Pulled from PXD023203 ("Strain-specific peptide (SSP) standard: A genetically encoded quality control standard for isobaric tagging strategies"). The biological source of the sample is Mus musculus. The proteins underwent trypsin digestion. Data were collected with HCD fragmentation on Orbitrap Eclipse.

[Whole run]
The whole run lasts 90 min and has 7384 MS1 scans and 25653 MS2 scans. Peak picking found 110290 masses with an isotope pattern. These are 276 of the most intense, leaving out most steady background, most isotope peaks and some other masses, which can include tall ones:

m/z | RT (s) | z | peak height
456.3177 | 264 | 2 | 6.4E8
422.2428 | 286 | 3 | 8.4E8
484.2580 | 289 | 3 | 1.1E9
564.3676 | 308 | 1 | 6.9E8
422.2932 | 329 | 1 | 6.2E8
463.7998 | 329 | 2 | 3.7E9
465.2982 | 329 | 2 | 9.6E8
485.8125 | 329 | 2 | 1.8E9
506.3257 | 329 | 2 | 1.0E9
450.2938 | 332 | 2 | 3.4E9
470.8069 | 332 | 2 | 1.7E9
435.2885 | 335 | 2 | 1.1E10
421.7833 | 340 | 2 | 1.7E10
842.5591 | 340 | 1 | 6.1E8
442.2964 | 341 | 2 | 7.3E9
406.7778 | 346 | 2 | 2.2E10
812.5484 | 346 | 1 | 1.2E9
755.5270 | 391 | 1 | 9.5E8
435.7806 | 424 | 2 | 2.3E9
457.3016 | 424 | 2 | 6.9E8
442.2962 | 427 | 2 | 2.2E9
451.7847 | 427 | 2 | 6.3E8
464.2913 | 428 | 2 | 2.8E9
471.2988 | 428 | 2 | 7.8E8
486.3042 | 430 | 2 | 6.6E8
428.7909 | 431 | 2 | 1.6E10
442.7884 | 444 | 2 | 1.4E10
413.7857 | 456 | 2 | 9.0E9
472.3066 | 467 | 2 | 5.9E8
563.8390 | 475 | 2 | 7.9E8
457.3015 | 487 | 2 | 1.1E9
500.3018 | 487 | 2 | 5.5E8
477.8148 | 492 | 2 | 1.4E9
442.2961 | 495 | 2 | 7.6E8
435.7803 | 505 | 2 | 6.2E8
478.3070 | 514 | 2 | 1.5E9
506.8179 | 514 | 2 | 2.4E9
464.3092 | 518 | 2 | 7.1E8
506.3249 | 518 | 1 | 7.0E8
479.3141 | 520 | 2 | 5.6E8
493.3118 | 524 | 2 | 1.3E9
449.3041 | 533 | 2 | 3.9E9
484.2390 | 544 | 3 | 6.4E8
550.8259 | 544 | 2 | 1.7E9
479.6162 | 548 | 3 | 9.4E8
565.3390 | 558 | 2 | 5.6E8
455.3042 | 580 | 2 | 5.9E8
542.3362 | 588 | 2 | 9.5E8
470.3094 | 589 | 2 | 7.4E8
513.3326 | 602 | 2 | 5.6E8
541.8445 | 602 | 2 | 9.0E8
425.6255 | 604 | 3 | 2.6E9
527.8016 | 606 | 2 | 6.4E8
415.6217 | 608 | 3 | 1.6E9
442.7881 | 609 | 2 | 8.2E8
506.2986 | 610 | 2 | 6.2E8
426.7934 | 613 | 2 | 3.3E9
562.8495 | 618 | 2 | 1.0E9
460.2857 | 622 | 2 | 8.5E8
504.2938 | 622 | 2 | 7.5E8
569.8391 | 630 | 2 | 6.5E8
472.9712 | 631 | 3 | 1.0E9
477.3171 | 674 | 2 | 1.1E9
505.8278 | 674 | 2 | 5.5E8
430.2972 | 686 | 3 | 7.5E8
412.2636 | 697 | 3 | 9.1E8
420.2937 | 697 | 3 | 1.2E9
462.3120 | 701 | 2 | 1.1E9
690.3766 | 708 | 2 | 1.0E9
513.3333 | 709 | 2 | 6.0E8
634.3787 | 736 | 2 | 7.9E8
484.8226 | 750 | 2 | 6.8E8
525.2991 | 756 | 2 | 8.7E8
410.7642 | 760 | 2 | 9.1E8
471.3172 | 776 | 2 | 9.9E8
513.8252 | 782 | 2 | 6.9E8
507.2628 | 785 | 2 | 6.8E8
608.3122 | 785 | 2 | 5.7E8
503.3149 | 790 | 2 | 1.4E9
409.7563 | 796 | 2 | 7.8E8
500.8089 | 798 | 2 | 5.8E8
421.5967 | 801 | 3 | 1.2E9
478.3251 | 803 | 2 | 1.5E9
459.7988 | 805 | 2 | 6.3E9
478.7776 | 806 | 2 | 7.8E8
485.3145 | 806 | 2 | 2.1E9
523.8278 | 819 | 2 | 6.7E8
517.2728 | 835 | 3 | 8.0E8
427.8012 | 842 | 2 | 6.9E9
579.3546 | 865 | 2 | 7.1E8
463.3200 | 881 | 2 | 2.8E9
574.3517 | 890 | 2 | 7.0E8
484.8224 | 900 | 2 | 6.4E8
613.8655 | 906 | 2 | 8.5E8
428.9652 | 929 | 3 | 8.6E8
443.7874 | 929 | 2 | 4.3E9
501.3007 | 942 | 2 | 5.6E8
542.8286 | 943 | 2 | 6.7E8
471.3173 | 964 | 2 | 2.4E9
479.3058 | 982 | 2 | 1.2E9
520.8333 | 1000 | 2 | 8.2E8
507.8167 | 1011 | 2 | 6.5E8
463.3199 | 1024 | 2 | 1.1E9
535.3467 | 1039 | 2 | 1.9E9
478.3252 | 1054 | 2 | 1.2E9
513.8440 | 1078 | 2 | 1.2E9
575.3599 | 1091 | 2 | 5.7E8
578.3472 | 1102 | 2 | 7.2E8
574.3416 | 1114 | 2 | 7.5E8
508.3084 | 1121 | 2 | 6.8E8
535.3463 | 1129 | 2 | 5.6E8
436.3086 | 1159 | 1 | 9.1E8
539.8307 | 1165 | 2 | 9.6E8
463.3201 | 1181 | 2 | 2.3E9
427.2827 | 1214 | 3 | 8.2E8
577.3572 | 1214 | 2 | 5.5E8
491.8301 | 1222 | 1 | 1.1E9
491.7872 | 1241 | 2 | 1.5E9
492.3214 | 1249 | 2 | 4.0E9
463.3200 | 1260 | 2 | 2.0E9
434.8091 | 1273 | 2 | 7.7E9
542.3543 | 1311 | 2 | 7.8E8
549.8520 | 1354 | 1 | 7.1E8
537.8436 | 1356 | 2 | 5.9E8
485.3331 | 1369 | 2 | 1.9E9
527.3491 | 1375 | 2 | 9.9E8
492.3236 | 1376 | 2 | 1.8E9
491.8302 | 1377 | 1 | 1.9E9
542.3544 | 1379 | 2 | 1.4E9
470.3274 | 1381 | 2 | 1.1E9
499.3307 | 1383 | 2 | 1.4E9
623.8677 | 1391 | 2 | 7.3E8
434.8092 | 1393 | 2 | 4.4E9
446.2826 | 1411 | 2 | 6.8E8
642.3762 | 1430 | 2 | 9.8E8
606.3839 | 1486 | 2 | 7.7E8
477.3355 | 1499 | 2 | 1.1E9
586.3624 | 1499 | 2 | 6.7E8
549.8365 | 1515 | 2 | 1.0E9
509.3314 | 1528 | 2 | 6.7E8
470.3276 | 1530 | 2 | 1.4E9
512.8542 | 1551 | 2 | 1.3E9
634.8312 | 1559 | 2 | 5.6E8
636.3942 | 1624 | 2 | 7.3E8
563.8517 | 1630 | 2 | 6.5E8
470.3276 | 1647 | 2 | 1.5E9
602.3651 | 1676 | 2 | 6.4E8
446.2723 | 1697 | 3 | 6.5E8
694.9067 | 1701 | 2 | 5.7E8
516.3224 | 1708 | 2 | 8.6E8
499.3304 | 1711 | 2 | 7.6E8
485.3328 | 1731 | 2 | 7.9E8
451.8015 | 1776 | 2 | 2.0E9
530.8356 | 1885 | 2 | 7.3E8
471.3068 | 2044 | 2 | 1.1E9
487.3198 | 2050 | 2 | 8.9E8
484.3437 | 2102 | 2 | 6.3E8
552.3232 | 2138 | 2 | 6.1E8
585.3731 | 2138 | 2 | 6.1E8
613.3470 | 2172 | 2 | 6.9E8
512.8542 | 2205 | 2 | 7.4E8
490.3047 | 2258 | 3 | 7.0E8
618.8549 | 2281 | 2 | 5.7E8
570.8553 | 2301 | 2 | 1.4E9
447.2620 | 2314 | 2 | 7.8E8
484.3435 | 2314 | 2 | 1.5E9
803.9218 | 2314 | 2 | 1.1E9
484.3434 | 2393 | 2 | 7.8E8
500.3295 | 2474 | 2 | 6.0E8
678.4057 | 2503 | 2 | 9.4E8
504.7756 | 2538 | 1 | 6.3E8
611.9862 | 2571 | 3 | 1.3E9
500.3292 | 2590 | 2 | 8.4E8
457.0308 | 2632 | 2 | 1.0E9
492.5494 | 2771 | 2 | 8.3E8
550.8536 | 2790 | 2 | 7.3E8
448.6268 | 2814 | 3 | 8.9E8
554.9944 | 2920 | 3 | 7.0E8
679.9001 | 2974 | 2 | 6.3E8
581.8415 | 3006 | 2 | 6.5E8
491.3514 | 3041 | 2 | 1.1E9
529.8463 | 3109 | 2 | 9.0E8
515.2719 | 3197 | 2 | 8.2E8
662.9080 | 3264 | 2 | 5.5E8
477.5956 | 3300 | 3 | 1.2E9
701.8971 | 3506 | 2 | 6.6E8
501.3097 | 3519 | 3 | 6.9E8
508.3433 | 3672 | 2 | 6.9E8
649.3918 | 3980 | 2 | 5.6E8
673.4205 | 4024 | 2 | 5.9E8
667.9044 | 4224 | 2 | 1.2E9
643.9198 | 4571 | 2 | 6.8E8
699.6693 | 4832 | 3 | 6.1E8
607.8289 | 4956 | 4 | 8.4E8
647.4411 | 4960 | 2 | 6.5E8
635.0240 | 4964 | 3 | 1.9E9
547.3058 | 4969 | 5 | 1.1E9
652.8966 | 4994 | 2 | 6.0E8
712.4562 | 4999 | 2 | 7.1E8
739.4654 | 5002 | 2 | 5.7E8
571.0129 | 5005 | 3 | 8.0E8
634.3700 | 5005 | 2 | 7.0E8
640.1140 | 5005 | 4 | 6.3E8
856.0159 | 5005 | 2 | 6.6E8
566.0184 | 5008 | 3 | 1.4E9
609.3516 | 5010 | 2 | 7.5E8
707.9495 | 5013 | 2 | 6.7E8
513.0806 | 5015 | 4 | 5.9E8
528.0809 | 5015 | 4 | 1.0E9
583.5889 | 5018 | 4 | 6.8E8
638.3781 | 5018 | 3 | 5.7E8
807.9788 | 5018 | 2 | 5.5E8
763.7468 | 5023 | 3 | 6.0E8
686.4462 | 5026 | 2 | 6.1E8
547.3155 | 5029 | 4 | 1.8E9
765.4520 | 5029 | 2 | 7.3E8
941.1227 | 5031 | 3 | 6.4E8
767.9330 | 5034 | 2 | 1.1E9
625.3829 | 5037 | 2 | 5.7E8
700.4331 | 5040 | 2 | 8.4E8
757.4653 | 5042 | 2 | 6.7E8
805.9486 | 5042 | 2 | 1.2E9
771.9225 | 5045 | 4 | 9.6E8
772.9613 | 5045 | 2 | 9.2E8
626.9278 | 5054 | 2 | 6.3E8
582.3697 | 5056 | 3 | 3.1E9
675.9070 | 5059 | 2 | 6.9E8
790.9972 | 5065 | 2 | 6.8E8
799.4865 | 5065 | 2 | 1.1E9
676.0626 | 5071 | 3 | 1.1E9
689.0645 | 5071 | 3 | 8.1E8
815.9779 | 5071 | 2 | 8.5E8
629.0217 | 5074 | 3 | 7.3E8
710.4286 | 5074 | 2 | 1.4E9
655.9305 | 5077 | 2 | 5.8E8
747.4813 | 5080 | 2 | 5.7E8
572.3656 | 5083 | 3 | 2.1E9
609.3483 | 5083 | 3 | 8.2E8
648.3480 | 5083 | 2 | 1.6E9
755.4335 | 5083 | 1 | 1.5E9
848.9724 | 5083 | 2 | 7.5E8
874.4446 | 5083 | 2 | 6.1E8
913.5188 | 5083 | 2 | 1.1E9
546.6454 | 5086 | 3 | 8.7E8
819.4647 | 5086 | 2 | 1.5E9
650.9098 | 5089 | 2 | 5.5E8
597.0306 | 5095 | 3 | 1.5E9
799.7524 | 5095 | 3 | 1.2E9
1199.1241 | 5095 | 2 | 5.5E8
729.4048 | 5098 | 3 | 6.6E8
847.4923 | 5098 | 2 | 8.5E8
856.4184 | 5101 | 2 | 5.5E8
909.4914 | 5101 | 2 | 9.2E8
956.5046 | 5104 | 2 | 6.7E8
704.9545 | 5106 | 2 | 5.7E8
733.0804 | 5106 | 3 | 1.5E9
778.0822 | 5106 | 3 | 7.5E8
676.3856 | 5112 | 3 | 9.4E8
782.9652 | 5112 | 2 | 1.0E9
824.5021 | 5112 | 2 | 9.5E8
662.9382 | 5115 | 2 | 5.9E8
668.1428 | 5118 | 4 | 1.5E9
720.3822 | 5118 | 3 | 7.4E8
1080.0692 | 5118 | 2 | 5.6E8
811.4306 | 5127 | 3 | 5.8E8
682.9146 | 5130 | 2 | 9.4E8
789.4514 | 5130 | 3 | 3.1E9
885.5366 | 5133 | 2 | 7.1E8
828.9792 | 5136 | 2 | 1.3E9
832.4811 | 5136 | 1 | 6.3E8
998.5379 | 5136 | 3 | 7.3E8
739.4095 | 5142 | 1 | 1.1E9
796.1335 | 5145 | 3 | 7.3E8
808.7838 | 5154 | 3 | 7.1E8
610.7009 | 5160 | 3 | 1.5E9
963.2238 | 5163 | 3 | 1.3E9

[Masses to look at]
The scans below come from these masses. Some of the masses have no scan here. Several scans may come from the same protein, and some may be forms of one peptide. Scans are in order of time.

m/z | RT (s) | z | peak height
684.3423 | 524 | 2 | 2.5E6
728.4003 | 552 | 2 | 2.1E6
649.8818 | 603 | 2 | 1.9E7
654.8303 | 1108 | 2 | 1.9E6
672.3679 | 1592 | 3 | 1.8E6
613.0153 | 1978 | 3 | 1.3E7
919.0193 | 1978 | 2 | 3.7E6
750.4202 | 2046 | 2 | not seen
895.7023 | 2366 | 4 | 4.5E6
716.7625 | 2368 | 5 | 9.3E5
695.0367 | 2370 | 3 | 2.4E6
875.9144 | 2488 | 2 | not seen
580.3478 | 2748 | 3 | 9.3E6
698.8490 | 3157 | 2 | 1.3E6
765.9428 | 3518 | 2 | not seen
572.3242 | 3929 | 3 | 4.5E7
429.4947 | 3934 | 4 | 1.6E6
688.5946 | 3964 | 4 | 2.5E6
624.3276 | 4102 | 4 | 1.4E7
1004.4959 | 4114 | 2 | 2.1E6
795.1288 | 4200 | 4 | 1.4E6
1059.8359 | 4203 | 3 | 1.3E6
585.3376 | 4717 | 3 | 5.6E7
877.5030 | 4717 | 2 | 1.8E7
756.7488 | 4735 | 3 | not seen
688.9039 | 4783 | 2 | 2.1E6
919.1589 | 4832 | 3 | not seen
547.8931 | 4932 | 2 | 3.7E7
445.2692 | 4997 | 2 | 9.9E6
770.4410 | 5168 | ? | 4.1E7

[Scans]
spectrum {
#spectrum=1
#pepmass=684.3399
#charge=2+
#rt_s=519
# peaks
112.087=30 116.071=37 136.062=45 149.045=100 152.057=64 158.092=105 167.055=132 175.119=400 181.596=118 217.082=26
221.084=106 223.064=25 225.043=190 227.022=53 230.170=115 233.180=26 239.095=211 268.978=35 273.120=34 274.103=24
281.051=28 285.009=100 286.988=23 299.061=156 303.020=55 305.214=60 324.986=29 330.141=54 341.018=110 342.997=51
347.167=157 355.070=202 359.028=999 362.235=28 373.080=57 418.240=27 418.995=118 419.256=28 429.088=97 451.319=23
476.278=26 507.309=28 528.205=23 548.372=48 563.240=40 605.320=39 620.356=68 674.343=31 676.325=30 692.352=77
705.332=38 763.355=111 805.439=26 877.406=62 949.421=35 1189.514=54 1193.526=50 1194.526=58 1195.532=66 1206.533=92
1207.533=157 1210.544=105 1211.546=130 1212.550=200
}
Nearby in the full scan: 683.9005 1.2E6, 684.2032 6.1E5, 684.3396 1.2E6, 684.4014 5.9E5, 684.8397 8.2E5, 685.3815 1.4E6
Sequences that fit:
- [TMTpro]-NGESLSEGDR, high
Ion assignments:
- 175.12: y1
- 347.17: y3
- 563.24: y5
- 676.33: y6
- 763.36: y7
- 949.42: y9
- 419.26: b1
- 476.28: b2
- 605.32: b3
- 692.35: b4
- 805.44: b5
- 158.09: y1-NH3
- 273.12: y2-NH3
- 330.14: y3-NH3
- 674.34: b4-H2O
- 274.10: int. GES
- 112.09: Imm-R-NH3
- 305.21: tag ion

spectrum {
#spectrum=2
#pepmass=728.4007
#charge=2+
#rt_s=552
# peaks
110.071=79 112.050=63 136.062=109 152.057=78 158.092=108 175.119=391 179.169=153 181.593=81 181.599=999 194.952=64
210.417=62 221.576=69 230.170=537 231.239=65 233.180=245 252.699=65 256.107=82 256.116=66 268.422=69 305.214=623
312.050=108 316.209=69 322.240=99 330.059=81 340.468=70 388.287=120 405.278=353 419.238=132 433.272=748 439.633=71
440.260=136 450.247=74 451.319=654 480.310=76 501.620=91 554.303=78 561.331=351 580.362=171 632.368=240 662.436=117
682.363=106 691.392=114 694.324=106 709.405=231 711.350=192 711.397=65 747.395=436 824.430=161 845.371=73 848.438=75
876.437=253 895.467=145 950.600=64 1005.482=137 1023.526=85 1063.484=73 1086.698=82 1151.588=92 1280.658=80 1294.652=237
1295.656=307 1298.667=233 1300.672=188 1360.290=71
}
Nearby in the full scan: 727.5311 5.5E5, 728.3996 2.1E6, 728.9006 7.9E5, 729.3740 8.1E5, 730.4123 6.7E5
Sequences that fit:
- [TMTpro]-QQADEEK[TMTpro], high
Ion assignments:
- 451.32: y1
- 580.36: y2
- 709.41: y3
- 824.43: y4
- 895.47: y5
- 1023.53: y6
- 433.27: b1
- 561.33: b2
- 632.37: b3
- 747.40: b4
- 876.44: b5
- 1005.48: b6
- 691.39: y3-H2O
- 405.28: a1
- 848.44: a5
- 305.21: tag ion

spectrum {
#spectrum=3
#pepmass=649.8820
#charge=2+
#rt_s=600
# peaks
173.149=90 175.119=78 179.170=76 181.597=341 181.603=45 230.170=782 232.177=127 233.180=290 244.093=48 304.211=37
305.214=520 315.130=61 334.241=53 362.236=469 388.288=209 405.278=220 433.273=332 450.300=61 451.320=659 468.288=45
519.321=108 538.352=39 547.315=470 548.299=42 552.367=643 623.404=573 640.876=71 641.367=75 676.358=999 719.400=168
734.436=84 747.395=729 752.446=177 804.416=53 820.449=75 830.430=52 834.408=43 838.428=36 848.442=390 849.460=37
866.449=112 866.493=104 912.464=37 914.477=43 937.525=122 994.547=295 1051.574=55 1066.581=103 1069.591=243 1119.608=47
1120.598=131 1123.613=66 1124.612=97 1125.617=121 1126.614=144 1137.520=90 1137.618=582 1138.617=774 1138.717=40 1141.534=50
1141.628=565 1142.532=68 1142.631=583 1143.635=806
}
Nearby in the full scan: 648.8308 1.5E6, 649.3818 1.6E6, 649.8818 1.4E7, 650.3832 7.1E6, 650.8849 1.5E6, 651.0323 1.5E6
Sequences that fit:
- [TMTpro]-GANEATK[TMTpro], high
Ion assignments:
- 451.32: y1
- 552.37: y2
- 623.40: y3
- 752.45: y4
- 866.49: y5
- 937.53: y6
- 362.24: b1
- 433.27: b2
- 547.32: b3
- 676.36: b4
- 747.40: b5
- 848.44: b6
- 734.44: y4-H2O
- 849.46: y5-NH3
- 830.43: b6-H2O
- 334.24: a1
- 405.28: a2
- 519.32: a3
- 719.40: a5
- 820.45: a6
- 640.88: precursor-H2O^2+
- 641.37: precursor-NH3^2+
- 244.09: int. NE
- 315.13: int. ANE
- 305.21: tag ion

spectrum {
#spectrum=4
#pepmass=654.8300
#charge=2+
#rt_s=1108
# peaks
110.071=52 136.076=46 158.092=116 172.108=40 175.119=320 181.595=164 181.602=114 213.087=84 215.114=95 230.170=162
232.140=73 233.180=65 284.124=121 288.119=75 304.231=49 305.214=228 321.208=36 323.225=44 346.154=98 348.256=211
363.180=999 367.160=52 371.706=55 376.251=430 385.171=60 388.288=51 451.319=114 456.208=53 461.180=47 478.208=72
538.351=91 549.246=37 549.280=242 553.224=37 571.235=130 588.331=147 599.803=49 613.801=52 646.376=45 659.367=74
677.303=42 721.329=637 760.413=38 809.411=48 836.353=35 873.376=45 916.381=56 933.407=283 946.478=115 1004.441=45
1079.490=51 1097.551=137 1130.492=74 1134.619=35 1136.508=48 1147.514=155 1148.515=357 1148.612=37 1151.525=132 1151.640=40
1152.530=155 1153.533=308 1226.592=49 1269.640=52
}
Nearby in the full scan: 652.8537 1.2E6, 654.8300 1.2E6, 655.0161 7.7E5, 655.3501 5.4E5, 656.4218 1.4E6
Sequences that fit:
- [TMTpro]-APDATADMGR, high
Ion assignments:
- 175.12: y1
- 232.14: y2
- 363.18: y3
- 478.21: y4
- 549.25: y5
- 721.33: y7
- 836.35: y8
- 933.41: y9
- 376.25: b1
- 588.33: b3
- 659.37: b4
- 760.41: b5
- 946.48: b7
- 158.09: y1-NH3
- 215.11: y2-NH3
- 346.15: y3-NH3
- 461.18: y4-NH3
- 916.38: y9-NH3
- 348.26: a1
- 213.09: int. PD
- 284.12: int. PDA
- 288.12: int. DAT
- 385.17: int. PDAT
- 456.21: int. PDATA
- 571.24: int. PDATAD
- 305.21: tag ion

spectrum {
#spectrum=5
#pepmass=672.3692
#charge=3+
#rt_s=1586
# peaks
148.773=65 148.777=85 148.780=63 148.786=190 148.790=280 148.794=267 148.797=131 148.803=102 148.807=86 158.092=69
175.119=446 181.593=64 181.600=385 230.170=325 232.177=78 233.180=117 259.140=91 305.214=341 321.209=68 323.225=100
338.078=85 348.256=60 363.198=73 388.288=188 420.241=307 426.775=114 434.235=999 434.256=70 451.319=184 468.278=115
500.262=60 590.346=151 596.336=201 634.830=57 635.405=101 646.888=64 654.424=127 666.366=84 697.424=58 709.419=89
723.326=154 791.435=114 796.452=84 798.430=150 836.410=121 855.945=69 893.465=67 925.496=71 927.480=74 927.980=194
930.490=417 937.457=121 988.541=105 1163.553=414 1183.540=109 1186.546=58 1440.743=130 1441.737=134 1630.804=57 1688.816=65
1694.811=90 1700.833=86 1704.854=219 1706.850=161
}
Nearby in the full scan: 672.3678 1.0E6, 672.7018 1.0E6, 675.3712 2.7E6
Sequences that fit:
- [TMTpro]-DK[TMTpro]PETLSSDASTR, high
Ion assignments:
- 175.12: y1
- 363.20: y3
- 434.24: y4
- 723.33: y7
- 836.41: y8
- 937.46: y9
- 1163.55: y11
- 798.43: y12^2+
- 420.24: b1
- 426.78: b2^2+
- 590.35: b5^2+
- 646.89: b6^2+
- 791.44: b9^2+
- 158.09: y1-NH3
- 259.14: y2-NH3
- 666.37: precursor-H2O^3+
- 305.21: tag ion

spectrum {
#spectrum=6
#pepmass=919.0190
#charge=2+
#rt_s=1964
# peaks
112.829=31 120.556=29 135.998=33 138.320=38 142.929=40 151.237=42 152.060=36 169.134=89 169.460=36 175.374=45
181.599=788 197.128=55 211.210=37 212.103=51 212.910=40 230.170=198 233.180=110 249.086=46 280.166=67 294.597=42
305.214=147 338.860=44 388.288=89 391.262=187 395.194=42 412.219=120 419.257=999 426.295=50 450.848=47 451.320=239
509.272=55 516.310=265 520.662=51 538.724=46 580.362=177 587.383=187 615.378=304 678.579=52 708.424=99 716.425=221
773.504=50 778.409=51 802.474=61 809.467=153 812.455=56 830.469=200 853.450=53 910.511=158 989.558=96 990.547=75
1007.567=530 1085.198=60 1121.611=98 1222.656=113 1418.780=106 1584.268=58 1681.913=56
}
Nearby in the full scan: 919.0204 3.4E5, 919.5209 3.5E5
Sequences that fit:
- [TMTpro]-NPVTNPTTQEK[TMTpro], high
Ion assignments:
- 451.32: y1
- 580.36: y2
- 708.42: y3
- 809.47: y4
- 910.51: y5
- 1007.57: y6
- 1121.61: y7
- 1222.66: y8
- 1418.78: y10
- 419.26: b1
- 516.31: b2
- 615.38: b3
- 716.43: b4
- 830.47: b5
- 989.56: y6-H2O
- 990.55: y6-NH3
- 812.46: b5-H2O
- 391.26: a1
- 587.38: a3
- 802.47: a5
- 169.13: int. PV-CO
- 197.13: int. PV
- 212.10: int. NP
- 412.22: int. PVTN
- 509.27: int. PVTNP
- 305.21: tag ion

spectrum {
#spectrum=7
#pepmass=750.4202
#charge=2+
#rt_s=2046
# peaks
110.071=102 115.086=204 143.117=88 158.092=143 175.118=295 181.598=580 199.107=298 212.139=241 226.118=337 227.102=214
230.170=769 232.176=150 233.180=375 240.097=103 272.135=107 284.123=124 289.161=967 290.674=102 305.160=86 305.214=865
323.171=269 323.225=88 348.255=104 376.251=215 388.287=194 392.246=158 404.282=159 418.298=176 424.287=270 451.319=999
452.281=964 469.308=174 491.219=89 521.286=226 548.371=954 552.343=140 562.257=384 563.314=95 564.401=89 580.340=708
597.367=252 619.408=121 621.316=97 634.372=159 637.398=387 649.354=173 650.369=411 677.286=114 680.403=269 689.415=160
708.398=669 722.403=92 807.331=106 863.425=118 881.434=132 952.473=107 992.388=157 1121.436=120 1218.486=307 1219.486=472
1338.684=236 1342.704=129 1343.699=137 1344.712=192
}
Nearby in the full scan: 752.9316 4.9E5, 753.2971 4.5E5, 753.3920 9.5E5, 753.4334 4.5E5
Sequences that fit:
- [TMTpro]-SELSC[Carbamidomethyl]APK[TMTpro], medium
Ion assignments:
- 451.32: y1
- 548.37: y2
- 619.41: y3
- 392.25: b1
- 521.29: b2
- 634.37: b3
- 881.43: b5
- 952.47: b6
- 863.43: b5-H2O
- 305.21: tag ion

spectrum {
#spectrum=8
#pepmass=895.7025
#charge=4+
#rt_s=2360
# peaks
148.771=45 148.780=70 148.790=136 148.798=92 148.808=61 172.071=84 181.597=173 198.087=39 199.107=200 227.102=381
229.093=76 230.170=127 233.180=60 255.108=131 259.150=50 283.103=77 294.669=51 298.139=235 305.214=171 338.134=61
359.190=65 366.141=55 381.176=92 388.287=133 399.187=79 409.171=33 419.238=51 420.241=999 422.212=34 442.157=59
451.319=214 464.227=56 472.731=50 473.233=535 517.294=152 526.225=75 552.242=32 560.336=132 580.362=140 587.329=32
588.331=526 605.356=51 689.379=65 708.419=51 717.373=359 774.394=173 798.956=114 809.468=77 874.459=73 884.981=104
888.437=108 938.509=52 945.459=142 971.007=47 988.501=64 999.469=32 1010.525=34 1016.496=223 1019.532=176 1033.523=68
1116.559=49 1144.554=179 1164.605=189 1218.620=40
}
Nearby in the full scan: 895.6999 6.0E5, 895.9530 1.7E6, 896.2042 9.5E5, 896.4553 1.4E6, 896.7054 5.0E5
Sequences that fit:
- [TMTpro]-DPAEGNGAQPEATPGDGDK[TMTpro]PEETQEK[TMTpro], high
Ion assignments:
- 451.32: y1
- 580.36: y2
- 708.42: y3
- 809.47: y4
- 938.51: y5
- 1164.61: y7
- 798.96: y8^2+
- 884.98: y10^2+
- 971.01: y12^2+
- 1019.53: y13^2+
- 1218.62: y17^2+
- 420.24: b1
- 517.29: b2
- 588.33: b3
- 717.37: b4
- 774.39: b5
- 888.44: b6
- 945.46: b7
- 1016.50: b8
- 1144.55: b9
- 1010.53: y13-H2O^2+
- 999.47: b8-NH3
- 560.34: a3
- 689.38: a4
- 988.50: a8
- 1116.56: a9
- 172.07: int. GN
- 199.11: int. TP
- 227.10: int. PE
- 229.09: int. GNG
- 298.14: int. PAE
- 399.19: int. PEAT
- 442.16: int. PGDGD
- 526.23: int. PAEGNG
- 605.36: int. GDK[TMTpro]
- 874.46: int. PGDGDK[TMTpro]
- 305.21: tag ion

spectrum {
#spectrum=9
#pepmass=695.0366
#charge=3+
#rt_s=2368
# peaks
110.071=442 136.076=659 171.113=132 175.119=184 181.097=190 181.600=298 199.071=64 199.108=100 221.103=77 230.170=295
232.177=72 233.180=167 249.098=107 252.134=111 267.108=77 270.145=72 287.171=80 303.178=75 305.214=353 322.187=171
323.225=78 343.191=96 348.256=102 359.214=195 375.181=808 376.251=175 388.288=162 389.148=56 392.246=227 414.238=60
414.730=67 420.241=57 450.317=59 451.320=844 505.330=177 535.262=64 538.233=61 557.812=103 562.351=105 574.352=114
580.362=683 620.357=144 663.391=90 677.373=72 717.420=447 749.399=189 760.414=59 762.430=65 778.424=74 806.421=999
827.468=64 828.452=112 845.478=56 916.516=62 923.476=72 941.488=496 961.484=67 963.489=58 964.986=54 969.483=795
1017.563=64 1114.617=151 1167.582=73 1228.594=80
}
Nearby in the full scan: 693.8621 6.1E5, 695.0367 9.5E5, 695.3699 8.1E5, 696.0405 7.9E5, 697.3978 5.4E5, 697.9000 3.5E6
Sequences that fit:
- [TMTpro]-SLS[Formyl]EGYPTAQHEK[TMTpro], fairly high
Ion assignments:
- 451.32: y1
- 580.36: y2
- 717.42: y3
- 359.21: y3^2+
- 845.48: y4
- 916.52: y5
- 1017.56: y6
- 1114.62: y7
- 557.81: y7^2+
- 392.25: b1
- 505.33: b2
- 620.36: b3
- 749.40: b4
- 806.42: b5
- 969.48: b6
- 1167.58: b8
- 562.35: y2-H2O
- 827.47: y4-H2O
- 828.45: y4-NH3
- 414.24: y4-H2O^2+
- 414.73: y4-NH3^2+
- 778.42: a5
- 941.49: a6
- 171.11: int. PT-CO
- 181.10: int. PT-H2O
- 199.11: int. PT
- 249.10: int. HE-H2O
- 252.13: int. PTA-H2O
- 267.11: int. HE
- 270.15: int. PTA
- 535.26: int. PTAQH
- 110.07: Imm-H
- 136.08: Imm-Y
- 305.21: tag ion

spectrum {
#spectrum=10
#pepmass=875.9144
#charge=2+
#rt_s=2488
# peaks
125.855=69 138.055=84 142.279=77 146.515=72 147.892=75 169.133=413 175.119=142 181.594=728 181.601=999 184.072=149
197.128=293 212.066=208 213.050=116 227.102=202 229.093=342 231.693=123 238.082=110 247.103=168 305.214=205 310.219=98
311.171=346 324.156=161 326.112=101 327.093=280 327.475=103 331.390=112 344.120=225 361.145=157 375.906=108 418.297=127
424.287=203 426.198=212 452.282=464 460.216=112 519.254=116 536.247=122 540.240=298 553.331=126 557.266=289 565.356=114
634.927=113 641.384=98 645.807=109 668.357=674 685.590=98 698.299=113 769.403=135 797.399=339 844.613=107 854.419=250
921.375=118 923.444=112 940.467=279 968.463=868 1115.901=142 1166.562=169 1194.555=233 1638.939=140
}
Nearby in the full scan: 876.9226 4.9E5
Sequences that fit:
- [TMTpro]-FTDEGNPEPVNNN, high
Ion assignments:
- 247.10: y2
- 361.15: y3
- 460.22: y4
- 557.27: y5
- 452.28: b1
- 553.33: b2
- 668.36: b3
- 797.40: b4
- 854.42: b5
- 968.46: b6
- 1194.56: b8
- 229.09: y2-H2O
- 344.12: y3-NH3
- 540.24: y5-NH3
- 424.29: a1
- 769.40: a4
- 940.47: a6
- 1166.56: a8
- 311.17: int. PVN
- 324.16: int. PEP
- 305.21: tag ion

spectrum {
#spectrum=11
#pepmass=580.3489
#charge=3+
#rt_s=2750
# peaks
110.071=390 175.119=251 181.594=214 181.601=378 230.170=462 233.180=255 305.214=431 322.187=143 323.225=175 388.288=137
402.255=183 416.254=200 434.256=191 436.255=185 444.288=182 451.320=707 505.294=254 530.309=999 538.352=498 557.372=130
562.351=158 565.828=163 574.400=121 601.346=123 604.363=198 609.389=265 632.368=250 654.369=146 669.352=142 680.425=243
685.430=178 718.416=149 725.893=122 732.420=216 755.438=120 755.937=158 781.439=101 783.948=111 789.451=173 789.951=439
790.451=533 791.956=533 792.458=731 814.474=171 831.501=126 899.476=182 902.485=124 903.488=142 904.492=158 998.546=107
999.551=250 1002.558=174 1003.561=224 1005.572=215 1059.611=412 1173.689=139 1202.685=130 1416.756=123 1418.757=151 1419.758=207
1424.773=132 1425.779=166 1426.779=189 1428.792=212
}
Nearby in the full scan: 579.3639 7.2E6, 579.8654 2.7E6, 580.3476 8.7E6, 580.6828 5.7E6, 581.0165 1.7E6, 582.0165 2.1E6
Sequences that fit:
- [TMTpro]-RLQELDAASK[TMTpro], high
Ion assignments:
- 451.32: y1
- 538.35: y2
- 609.39: y3
- 680.43: y4
- 574.40: b2
- 831.50: b4
- 416.25: b4^2+
- 1059.61: b6
- 530.31: b6^2+
- 565.83: b7^2+
- 601.35: b8^2+
- 557.37: b2-NH3
- 685.43: b3-NH3
- 814.47: b4-NH3
- 305.21: tag ion

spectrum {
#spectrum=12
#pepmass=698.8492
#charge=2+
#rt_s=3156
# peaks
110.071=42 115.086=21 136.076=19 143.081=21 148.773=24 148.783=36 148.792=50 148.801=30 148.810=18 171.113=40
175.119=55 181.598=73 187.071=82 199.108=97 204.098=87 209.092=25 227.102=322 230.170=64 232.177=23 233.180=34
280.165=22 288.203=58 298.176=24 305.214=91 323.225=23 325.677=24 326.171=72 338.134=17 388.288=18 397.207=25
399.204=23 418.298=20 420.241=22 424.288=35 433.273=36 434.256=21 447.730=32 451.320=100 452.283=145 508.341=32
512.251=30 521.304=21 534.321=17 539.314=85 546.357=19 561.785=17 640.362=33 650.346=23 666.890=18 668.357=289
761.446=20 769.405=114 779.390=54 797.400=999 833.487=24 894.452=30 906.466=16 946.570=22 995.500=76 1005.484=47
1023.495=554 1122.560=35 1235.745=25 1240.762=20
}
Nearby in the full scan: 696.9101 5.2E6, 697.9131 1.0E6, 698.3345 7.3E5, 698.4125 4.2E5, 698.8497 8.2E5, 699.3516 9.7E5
Sequences that fit:
- [TMTpro]-FSEEPEVAAN, high
Ion assignments:
- 204.10: y2
- 452.28: b1
- 539.31: b2
- 668.36: b3
- 797.40: b4
- 894.45: b5
- 1023.50: b6
- 1122.56: b7
- 187.07: y2-NH3
- 521.30: b2-H2O
- 650.35: b3-H2O
- 779.39: b4-H2O
- 1005.48: b6-H2O
- 424.29: a1
- 640.36: a3
- 769.41: a4
- 995.50: a6
- 115.09: int. AA-CO
- 143.08: int. AA
- 171.11: int. VA
- 199.11: int. EP-CO
- 209.09: int. EP-H2O
- 227.10: int. EP
- 326.17: int. PEV
- 397.21: int. PEVA
- 305.21: tag ion

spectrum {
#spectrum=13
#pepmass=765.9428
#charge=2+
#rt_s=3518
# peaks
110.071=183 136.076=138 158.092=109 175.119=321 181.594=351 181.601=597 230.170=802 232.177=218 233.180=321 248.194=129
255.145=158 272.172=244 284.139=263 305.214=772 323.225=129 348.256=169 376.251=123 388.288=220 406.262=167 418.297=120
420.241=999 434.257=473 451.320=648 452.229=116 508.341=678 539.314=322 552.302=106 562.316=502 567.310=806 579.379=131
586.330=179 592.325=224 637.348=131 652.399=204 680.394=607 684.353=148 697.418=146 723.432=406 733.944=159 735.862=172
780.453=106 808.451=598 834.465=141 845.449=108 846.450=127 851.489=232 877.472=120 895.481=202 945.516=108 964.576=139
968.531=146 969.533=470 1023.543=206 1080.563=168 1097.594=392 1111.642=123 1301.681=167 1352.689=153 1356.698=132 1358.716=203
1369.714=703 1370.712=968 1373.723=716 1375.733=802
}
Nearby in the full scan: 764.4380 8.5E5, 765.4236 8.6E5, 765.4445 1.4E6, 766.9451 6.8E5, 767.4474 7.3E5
Sequences that fit:
- [TMTpro]-DFLQSQGK[TMTpro], high
Ion assignments:
- 451.32: y1
- 508.34: y2
- 723.43: y4
- 851.49: y5
- 964.58: y6
- 1111.64: y7
- 420.24: b1
- 567.31: b2
- 680.39: b3
- 808.45: b4
- 895.48: b5
- 1023.54: b6
- 1080.56: b7
- 834.47: y5-NH3
- 877.47: b5-H2O
- 539.31: a2
- 652.40: a3
- 780.45: a4
- 305.21: tag ion

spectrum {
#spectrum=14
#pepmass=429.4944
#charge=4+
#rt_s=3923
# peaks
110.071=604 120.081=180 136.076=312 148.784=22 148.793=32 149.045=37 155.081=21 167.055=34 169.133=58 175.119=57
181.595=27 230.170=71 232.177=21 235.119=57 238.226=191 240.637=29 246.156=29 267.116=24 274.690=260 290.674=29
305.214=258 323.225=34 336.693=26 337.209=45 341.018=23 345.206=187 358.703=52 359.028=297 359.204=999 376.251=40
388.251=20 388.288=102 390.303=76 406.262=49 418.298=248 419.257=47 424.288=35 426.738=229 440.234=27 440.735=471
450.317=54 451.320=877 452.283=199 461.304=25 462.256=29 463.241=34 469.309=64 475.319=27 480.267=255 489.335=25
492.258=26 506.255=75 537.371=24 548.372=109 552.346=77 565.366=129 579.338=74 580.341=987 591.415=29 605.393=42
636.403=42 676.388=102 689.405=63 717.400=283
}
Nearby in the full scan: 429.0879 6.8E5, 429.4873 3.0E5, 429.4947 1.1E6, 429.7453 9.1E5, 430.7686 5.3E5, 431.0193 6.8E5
Sequences that fit:
- [TMTpro]-FQHYMVGPK[TMTpro], high
Ion assignments:
- 451.32: y1
- 548.37: y2
- 274.69: y2^2+
- 605.39: y3
- 452.28: b1
- 580.34: b2
- 717.40: b3
- 359.20: b3^2+
- 440.74: b4^2+
- 506.26: b5^2+
- 424.29: a1
- 552.35: a2
- 689.41: a3
- 155.08: int. GP
- 110.07: Imm-H
- 120.08: Imm-F
- 136.08: Imm-Y
- 305.21: tag ion

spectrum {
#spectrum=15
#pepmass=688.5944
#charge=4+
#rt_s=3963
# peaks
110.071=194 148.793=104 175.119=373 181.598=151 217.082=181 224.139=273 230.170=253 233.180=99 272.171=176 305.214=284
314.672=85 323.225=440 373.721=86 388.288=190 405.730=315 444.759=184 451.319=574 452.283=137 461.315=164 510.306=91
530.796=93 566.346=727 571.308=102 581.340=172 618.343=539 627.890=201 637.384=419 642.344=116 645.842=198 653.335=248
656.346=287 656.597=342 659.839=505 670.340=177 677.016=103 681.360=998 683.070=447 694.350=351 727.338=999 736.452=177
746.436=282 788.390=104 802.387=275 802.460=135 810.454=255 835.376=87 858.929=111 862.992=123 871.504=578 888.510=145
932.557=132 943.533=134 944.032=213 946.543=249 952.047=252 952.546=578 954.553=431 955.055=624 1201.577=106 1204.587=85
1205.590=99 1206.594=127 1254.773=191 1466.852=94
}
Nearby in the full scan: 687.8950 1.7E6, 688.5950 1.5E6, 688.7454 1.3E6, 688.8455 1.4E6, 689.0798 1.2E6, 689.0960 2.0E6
Sequences that fit: unknown

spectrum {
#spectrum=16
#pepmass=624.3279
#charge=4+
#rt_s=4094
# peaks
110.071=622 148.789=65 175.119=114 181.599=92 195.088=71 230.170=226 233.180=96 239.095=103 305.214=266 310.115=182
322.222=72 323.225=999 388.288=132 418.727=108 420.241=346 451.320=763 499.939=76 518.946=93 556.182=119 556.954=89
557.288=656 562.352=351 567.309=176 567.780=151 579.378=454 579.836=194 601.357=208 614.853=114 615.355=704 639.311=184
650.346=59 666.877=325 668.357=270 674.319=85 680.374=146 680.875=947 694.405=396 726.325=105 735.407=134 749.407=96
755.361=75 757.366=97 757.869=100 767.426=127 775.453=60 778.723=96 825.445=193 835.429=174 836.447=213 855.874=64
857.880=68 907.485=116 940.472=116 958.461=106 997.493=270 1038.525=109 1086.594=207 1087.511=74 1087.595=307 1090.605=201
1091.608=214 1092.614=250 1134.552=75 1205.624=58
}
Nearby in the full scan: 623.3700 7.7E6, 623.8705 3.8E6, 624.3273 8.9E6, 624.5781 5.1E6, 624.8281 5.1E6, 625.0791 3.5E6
Sequences that fit: not identified

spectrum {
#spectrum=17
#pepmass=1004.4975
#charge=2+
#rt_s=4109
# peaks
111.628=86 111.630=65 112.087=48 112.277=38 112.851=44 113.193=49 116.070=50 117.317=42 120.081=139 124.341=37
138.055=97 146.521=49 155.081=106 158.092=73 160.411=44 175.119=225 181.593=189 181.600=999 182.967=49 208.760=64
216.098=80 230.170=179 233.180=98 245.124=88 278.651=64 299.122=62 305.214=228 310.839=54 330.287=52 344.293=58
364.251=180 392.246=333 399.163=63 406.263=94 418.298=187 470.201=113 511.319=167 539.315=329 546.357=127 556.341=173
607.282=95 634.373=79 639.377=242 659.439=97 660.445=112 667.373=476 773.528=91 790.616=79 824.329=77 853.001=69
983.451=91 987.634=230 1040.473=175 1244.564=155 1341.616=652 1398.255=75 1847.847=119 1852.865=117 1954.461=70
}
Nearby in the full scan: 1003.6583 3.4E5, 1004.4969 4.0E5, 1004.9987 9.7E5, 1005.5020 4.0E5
Sequences that fit: not identified

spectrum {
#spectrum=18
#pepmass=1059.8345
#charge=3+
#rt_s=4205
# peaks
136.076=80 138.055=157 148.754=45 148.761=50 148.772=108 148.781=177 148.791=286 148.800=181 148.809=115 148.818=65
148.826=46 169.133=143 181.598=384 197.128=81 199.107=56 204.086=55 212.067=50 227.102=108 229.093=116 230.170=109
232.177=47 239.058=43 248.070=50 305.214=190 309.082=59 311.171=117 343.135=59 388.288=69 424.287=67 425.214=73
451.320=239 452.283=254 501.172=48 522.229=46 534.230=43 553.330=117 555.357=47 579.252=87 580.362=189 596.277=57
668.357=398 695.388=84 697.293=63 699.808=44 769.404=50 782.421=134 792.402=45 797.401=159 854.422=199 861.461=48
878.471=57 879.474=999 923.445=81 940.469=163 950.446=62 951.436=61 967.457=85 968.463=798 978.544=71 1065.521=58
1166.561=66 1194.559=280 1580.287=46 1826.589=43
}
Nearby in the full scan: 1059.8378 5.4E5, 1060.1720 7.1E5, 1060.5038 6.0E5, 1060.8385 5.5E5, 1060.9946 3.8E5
Compared with scan 10, the neutral mass is about 1426.67 Da heavier. Shared peaks include that scan's b1, b2, b3, b4, b5, b6 and b8.
Sequences that fit:
- [TMTpro]-FTDEGNPEPVNNNGYSC[Carbamidomethyl]VPSDEK[TMTpro], high
Ion assignments:
- 451.32: y1
- 580.36: y2
- 695.39: y3
- 782.42: y4
- 879.47: y5
- 978.54: y6
- 452.28: b1
- 553.33: b2
- 668.36: b3
- 797.40: b4
- 854.42: b5
- 968.46: b6
- 1065.52: b7
- 1194.56: b8
- 861.46: y5-H2O
- 950.45: b6-H2O
- 951.44: b6-NH3
- 424.29: a1
- 769.40: a4
- 940.47: a6
- 1166.56: a8
- 169.13: int. PV-CO
- 197.13: int. PV
- 199.11: int. PE-CO
- 227.10: int. PE
- 229.09: int. NN
- 248.07: int. SC[Carbamidomethyl]
- 311.17: int. PVN
- 343.14: int. NNN
- 425.21: int. PVNN
- 596.28: int. PVNNNG
- 136.08: Imm-Y
- 305.21: tag ion

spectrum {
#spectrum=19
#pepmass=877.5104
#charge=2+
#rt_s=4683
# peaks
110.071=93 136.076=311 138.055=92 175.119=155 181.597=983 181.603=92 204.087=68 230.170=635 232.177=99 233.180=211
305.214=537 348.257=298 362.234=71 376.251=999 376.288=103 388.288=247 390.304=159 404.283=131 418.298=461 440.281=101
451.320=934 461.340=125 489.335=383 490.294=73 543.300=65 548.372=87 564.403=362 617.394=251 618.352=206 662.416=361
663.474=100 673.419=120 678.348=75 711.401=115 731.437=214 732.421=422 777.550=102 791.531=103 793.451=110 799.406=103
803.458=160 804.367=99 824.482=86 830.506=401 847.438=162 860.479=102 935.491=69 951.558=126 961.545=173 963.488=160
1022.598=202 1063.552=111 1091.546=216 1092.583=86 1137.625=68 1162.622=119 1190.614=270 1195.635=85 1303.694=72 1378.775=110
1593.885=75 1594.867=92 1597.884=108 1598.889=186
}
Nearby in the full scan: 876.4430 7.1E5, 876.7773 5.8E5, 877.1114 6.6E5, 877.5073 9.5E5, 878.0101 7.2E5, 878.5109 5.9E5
Sequences that fit:
- [TMTpro]-AIQDAGCQVLK[TMTpro], high
Ion assignments:
- 451.32: y1
- 564.40: y2
- 663.47: y3
- 791.53: y4
- 951.56: y6
- 1022.60: y7
- 1137.63: y8
- 1378.78: y10
- 376.25: b1
- 489.34: b2
- 617.39: b3
- 732.42: b4
- 803.46: b5
- 860.48: b6
- 963.49: b7
- 1091.55: b8
- 1190.61: b9
- 1303.69: b10
- 348.26: a1
- 461.34: a2
- 935.49: a7
- 1063.55: a8
- 1162.62: a9
- 305.21: tag ion

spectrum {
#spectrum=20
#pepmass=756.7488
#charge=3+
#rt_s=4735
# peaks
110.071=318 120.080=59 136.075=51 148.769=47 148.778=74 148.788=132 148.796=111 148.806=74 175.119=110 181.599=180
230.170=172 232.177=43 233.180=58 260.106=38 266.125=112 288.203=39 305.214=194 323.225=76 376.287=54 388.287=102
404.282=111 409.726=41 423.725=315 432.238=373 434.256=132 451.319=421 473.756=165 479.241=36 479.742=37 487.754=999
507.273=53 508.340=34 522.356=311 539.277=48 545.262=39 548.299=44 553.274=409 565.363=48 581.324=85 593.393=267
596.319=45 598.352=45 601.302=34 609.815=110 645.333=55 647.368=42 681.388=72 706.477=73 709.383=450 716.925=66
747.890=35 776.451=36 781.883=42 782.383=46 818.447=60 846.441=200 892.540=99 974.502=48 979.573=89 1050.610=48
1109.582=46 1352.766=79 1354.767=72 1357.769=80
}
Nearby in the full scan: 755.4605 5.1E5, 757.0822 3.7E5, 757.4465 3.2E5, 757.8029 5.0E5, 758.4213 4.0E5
Sequences that fit:
- [TMTpro]-EFQHQMLASGELAAK[TMTpro], high
Ion assignments:
- 451.32: y1
- 522.36: y2
- 593.39: y3
- 706.48: y4
- 892.54: y6
- 979.57: y7
- 1050.61: y8
- 434.26: b1
- 581.32: b2
- 709.38: b3
- 846.44: b4
- 423.73: b4^2+
- 974.50: b5
- 487.75: b5^2+
- 553.27: b6^2+
- 609.82: b7^2+
- 645.33: b8^2+
- 781.88: b11^2+
- 479.24: b5-NH3^2+
- 601.30: b7-NH3^2+
- 681.39: a3
- 818.45: a4
- 260.11: int. QM
- 266.13: int. QH
- 110.07: Imm-H
- 120.08: Imm-F
- 305.21: tag ion
- 479.74: b5-NH3^2+ M+1
- 782.38: b11^2+ M+1

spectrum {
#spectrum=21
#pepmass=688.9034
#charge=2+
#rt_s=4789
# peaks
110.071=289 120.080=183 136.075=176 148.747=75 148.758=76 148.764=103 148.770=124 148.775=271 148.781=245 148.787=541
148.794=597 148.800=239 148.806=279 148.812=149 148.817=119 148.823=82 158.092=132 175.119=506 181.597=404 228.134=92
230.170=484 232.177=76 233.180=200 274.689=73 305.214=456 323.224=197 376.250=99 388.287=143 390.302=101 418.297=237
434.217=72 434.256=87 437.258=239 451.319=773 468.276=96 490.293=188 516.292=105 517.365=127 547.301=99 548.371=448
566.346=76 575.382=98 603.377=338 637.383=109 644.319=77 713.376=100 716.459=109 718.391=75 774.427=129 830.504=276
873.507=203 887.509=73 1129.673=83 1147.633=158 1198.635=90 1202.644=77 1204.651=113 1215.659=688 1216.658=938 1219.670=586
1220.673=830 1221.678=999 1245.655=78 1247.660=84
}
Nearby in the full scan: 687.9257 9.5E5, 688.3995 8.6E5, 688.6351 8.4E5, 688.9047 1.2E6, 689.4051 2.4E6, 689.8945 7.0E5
Sequences that fit:
- [TMTpro]-GQILNIQMR, fairly high
Ion assignments:
- 175.12: y1
- 434.22: y3
- 547.30: y4
- 774.43: y6
- 887.51: y7
- 490.29: b2
- 603.38: b3
- 716.46: b4
- 830.50: b5
- 158.09: y1-NH3
- 644.32: y5-NH3
- 575.38: a3
- 305.21: tag ion

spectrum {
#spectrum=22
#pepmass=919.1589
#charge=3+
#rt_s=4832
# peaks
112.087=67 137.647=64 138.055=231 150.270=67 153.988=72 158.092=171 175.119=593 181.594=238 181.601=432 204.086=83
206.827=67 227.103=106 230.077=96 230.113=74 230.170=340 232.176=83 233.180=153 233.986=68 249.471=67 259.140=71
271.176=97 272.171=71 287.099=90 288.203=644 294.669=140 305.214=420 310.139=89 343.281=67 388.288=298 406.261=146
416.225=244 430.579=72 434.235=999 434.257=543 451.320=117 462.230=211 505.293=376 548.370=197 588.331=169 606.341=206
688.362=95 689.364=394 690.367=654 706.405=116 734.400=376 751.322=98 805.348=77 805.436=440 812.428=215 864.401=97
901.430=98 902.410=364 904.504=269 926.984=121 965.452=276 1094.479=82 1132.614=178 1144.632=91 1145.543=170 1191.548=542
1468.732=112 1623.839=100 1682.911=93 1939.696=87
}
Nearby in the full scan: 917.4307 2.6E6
Sequences that fit:
- [TMTpro]-EATQAVLDK[TMTpro]PETLS[Formyl]SDASTR, low
- [TMTpro]-EATQAVLDK[TMTpro]PETLSS[Formyl]DASTR, low
- [TMTpro]-EATQAVLDK[TMTpro]PETLSSDAS[Formyl]TR, very low
Same sequence; the site is what is uncertain.
Ion assignments, assuming the first:
- 175.12: y1
- 434.24: y4
- 751.32: y7
- 864.40: y8
- 965.45: y9
- 1191.55: y11
- 1623.84: y12
- 812.43: y12^2+
- 434.26: b1
- 505.29: b2
- 606.34: b3
- 734.40: b4
- 805.44: b5
- 904.50: b6
- 1132.61: b8
- 158.09: y1-NH3
- 259.14: y2-NH3
- 416.23: y4-H2O
- 310.14: y6-NH3^2+
- 588.33: b3-H2O
- 406.26: a1
- 706.41: a4
- 227.10: int. PE
- 230.11: int. TQ
- 112.09: Imm-R-NH3
- 305.21: tag ion

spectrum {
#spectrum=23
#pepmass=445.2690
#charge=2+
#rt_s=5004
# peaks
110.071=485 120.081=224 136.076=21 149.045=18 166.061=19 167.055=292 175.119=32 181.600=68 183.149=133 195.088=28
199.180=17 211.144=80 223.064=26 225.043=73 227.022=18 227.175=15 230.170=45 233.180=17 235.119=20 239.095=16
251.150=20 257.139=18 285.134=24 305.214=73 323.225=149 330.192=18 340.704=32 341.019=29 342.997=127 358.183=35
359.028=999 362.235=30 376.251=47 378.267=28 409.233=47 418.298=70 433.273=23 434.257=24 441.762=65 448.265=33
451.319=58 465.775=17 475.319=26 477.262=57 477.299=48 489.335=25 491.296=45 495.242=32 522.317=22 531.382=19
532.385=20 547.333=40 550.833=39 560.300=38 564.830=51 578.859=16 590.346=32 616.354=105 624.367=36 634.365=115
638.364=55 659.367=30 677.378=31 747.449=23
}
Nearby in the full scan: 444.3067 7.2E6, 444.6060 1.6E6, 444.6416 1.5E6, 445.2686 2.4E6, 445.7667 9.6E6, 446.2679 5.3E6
Sequences that fit: unidentified

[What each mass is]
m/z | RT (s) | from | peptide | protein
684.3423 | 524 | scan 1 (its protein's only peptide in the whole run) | [TMTpro]-NGESLSEGDR | Ceacam1 (or a close relative) (rests on one peptide)
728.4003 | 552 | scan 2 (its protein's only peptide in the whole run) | [TMTpro]-QQADEEK[TMTpro] | Cacfd1 (rests on one peptide)
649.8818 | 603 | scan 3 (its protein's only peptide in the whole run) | [TMTpro]-GANEATK[TMTpro] | Snu13 (rests on one peptide)
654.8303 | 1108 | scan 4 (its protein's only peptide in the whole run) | [TMTpro]-APDATADMGR | Man2c1 (rests on one peptide)
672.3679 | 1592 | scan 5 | [TMTpro]-DK[TMTpro]PETLSSDASTR | Acadvl
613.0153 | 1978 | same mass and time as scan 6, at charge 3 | [TMTpro]-NPVTNPTTQEK[TMTpro] | Slco1b2
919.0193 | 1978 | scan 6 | [TMTpro]-NPVTNPTTQEK[TMTpro] | Slco1b2
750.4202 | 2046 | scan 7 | [TMTpro]-SELSC[Carbamidomethyl]APK[TMTpro] (uncertain) | Coro1c, if the peptide is right
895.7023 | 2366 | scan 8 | [TMTpro]-DPAEGNGAQPEATPGDGDK[TMTpro]PEETQEK[TMTpro] | Ganab
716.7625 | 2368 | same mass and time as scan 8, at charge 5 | [TMTpro]-DPAEGNGAQPEATPGDGDK[TMTpro]PEETQEK[TMTpro] | Ganab
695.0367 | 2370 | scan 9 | [TMTpro]-SLS[Formyl]EGYPTAQHEK[TMTpro] | Acadvl
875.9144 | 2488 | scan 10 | [TMTpro]-FTDEGNPEPVNNN | Slco1b2
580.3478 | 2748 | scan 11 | [TMTpro]-RLQELDAASK[TMTpro] | Cltb
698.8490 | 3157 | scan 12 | [TMTpro]-FSEEPEVAAN | Nop56
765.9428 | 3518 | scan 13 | [TMTpro]-DFLQSQGK[TMTpro] | Rnpep
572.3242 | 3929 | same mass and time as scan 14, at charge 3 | [TMTpro]-FQHYMVGPK[TMTpro] | Inmt
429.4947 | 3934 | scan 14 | [TMTpro]-FQHYMVGPK[TMTpro] | Inmt
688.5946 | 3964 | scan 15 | not assigned | -
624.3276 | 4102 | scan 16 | not assigned | -
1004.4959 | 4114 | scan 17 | not assigned | -
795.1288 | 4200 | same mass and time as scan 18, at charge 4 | [TMTpro]-FTDEGNPEPVNNNGYSC[Carbamidomethyl]VPSDEK[TMTpro] | Slco1b2
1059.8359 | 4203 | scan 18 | [TMTpro]-FTDEGNPEPVNNNGYSC[Carbamidomethyl]VPSDEK[TMTpro] | Slco1b2
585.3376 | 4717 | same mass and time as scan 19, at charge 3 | [TMTpro]-AIQDAGCQVLK[TMTpro] | Inmt
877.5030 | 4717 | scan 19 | [TMTpro]-AIQDAGCQVLK[TMTpro] | Inmt
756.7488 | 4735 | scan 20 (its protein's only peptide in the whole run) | [TMTpro]-EFQHQMLASGELAAK[TMTpro] | Mmaa (rests on one peptide)
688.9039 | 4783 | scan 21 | [TMTpro]-GQILNIQMR | Ssb
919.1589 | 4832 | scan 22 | [TMTpro]-EATQAVLDK[TMTpro]PETLS[Formyl]SDASTR (site uncertain) | Acadvl
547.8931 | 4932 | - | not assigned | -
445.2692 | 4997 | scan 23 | not assigned | -
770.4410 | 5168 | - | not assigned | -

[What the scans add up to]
- Scans 5, 9 and 22: 3 peptides of Very long-chain specific acyl-CoA dehydrogenase, mitochondrial (Acadvl, P50544). These scans cover residues 44-63 and 589-601 of its 656 residues.
- Scans 6, 10 and 18: 3 peptides of Solute carrier organic anion transporter family member 1B2 (Slco1b2, Q9JJL3). These scans cover residues 301-311 and 661-683 of its 689 residues.
- Scans 14 and 19: 2 peptides of Indolethylamine N-methyltransferase (Inmt, P40936). These scans cover residues 202-210 and 225-235 of its 264 residues.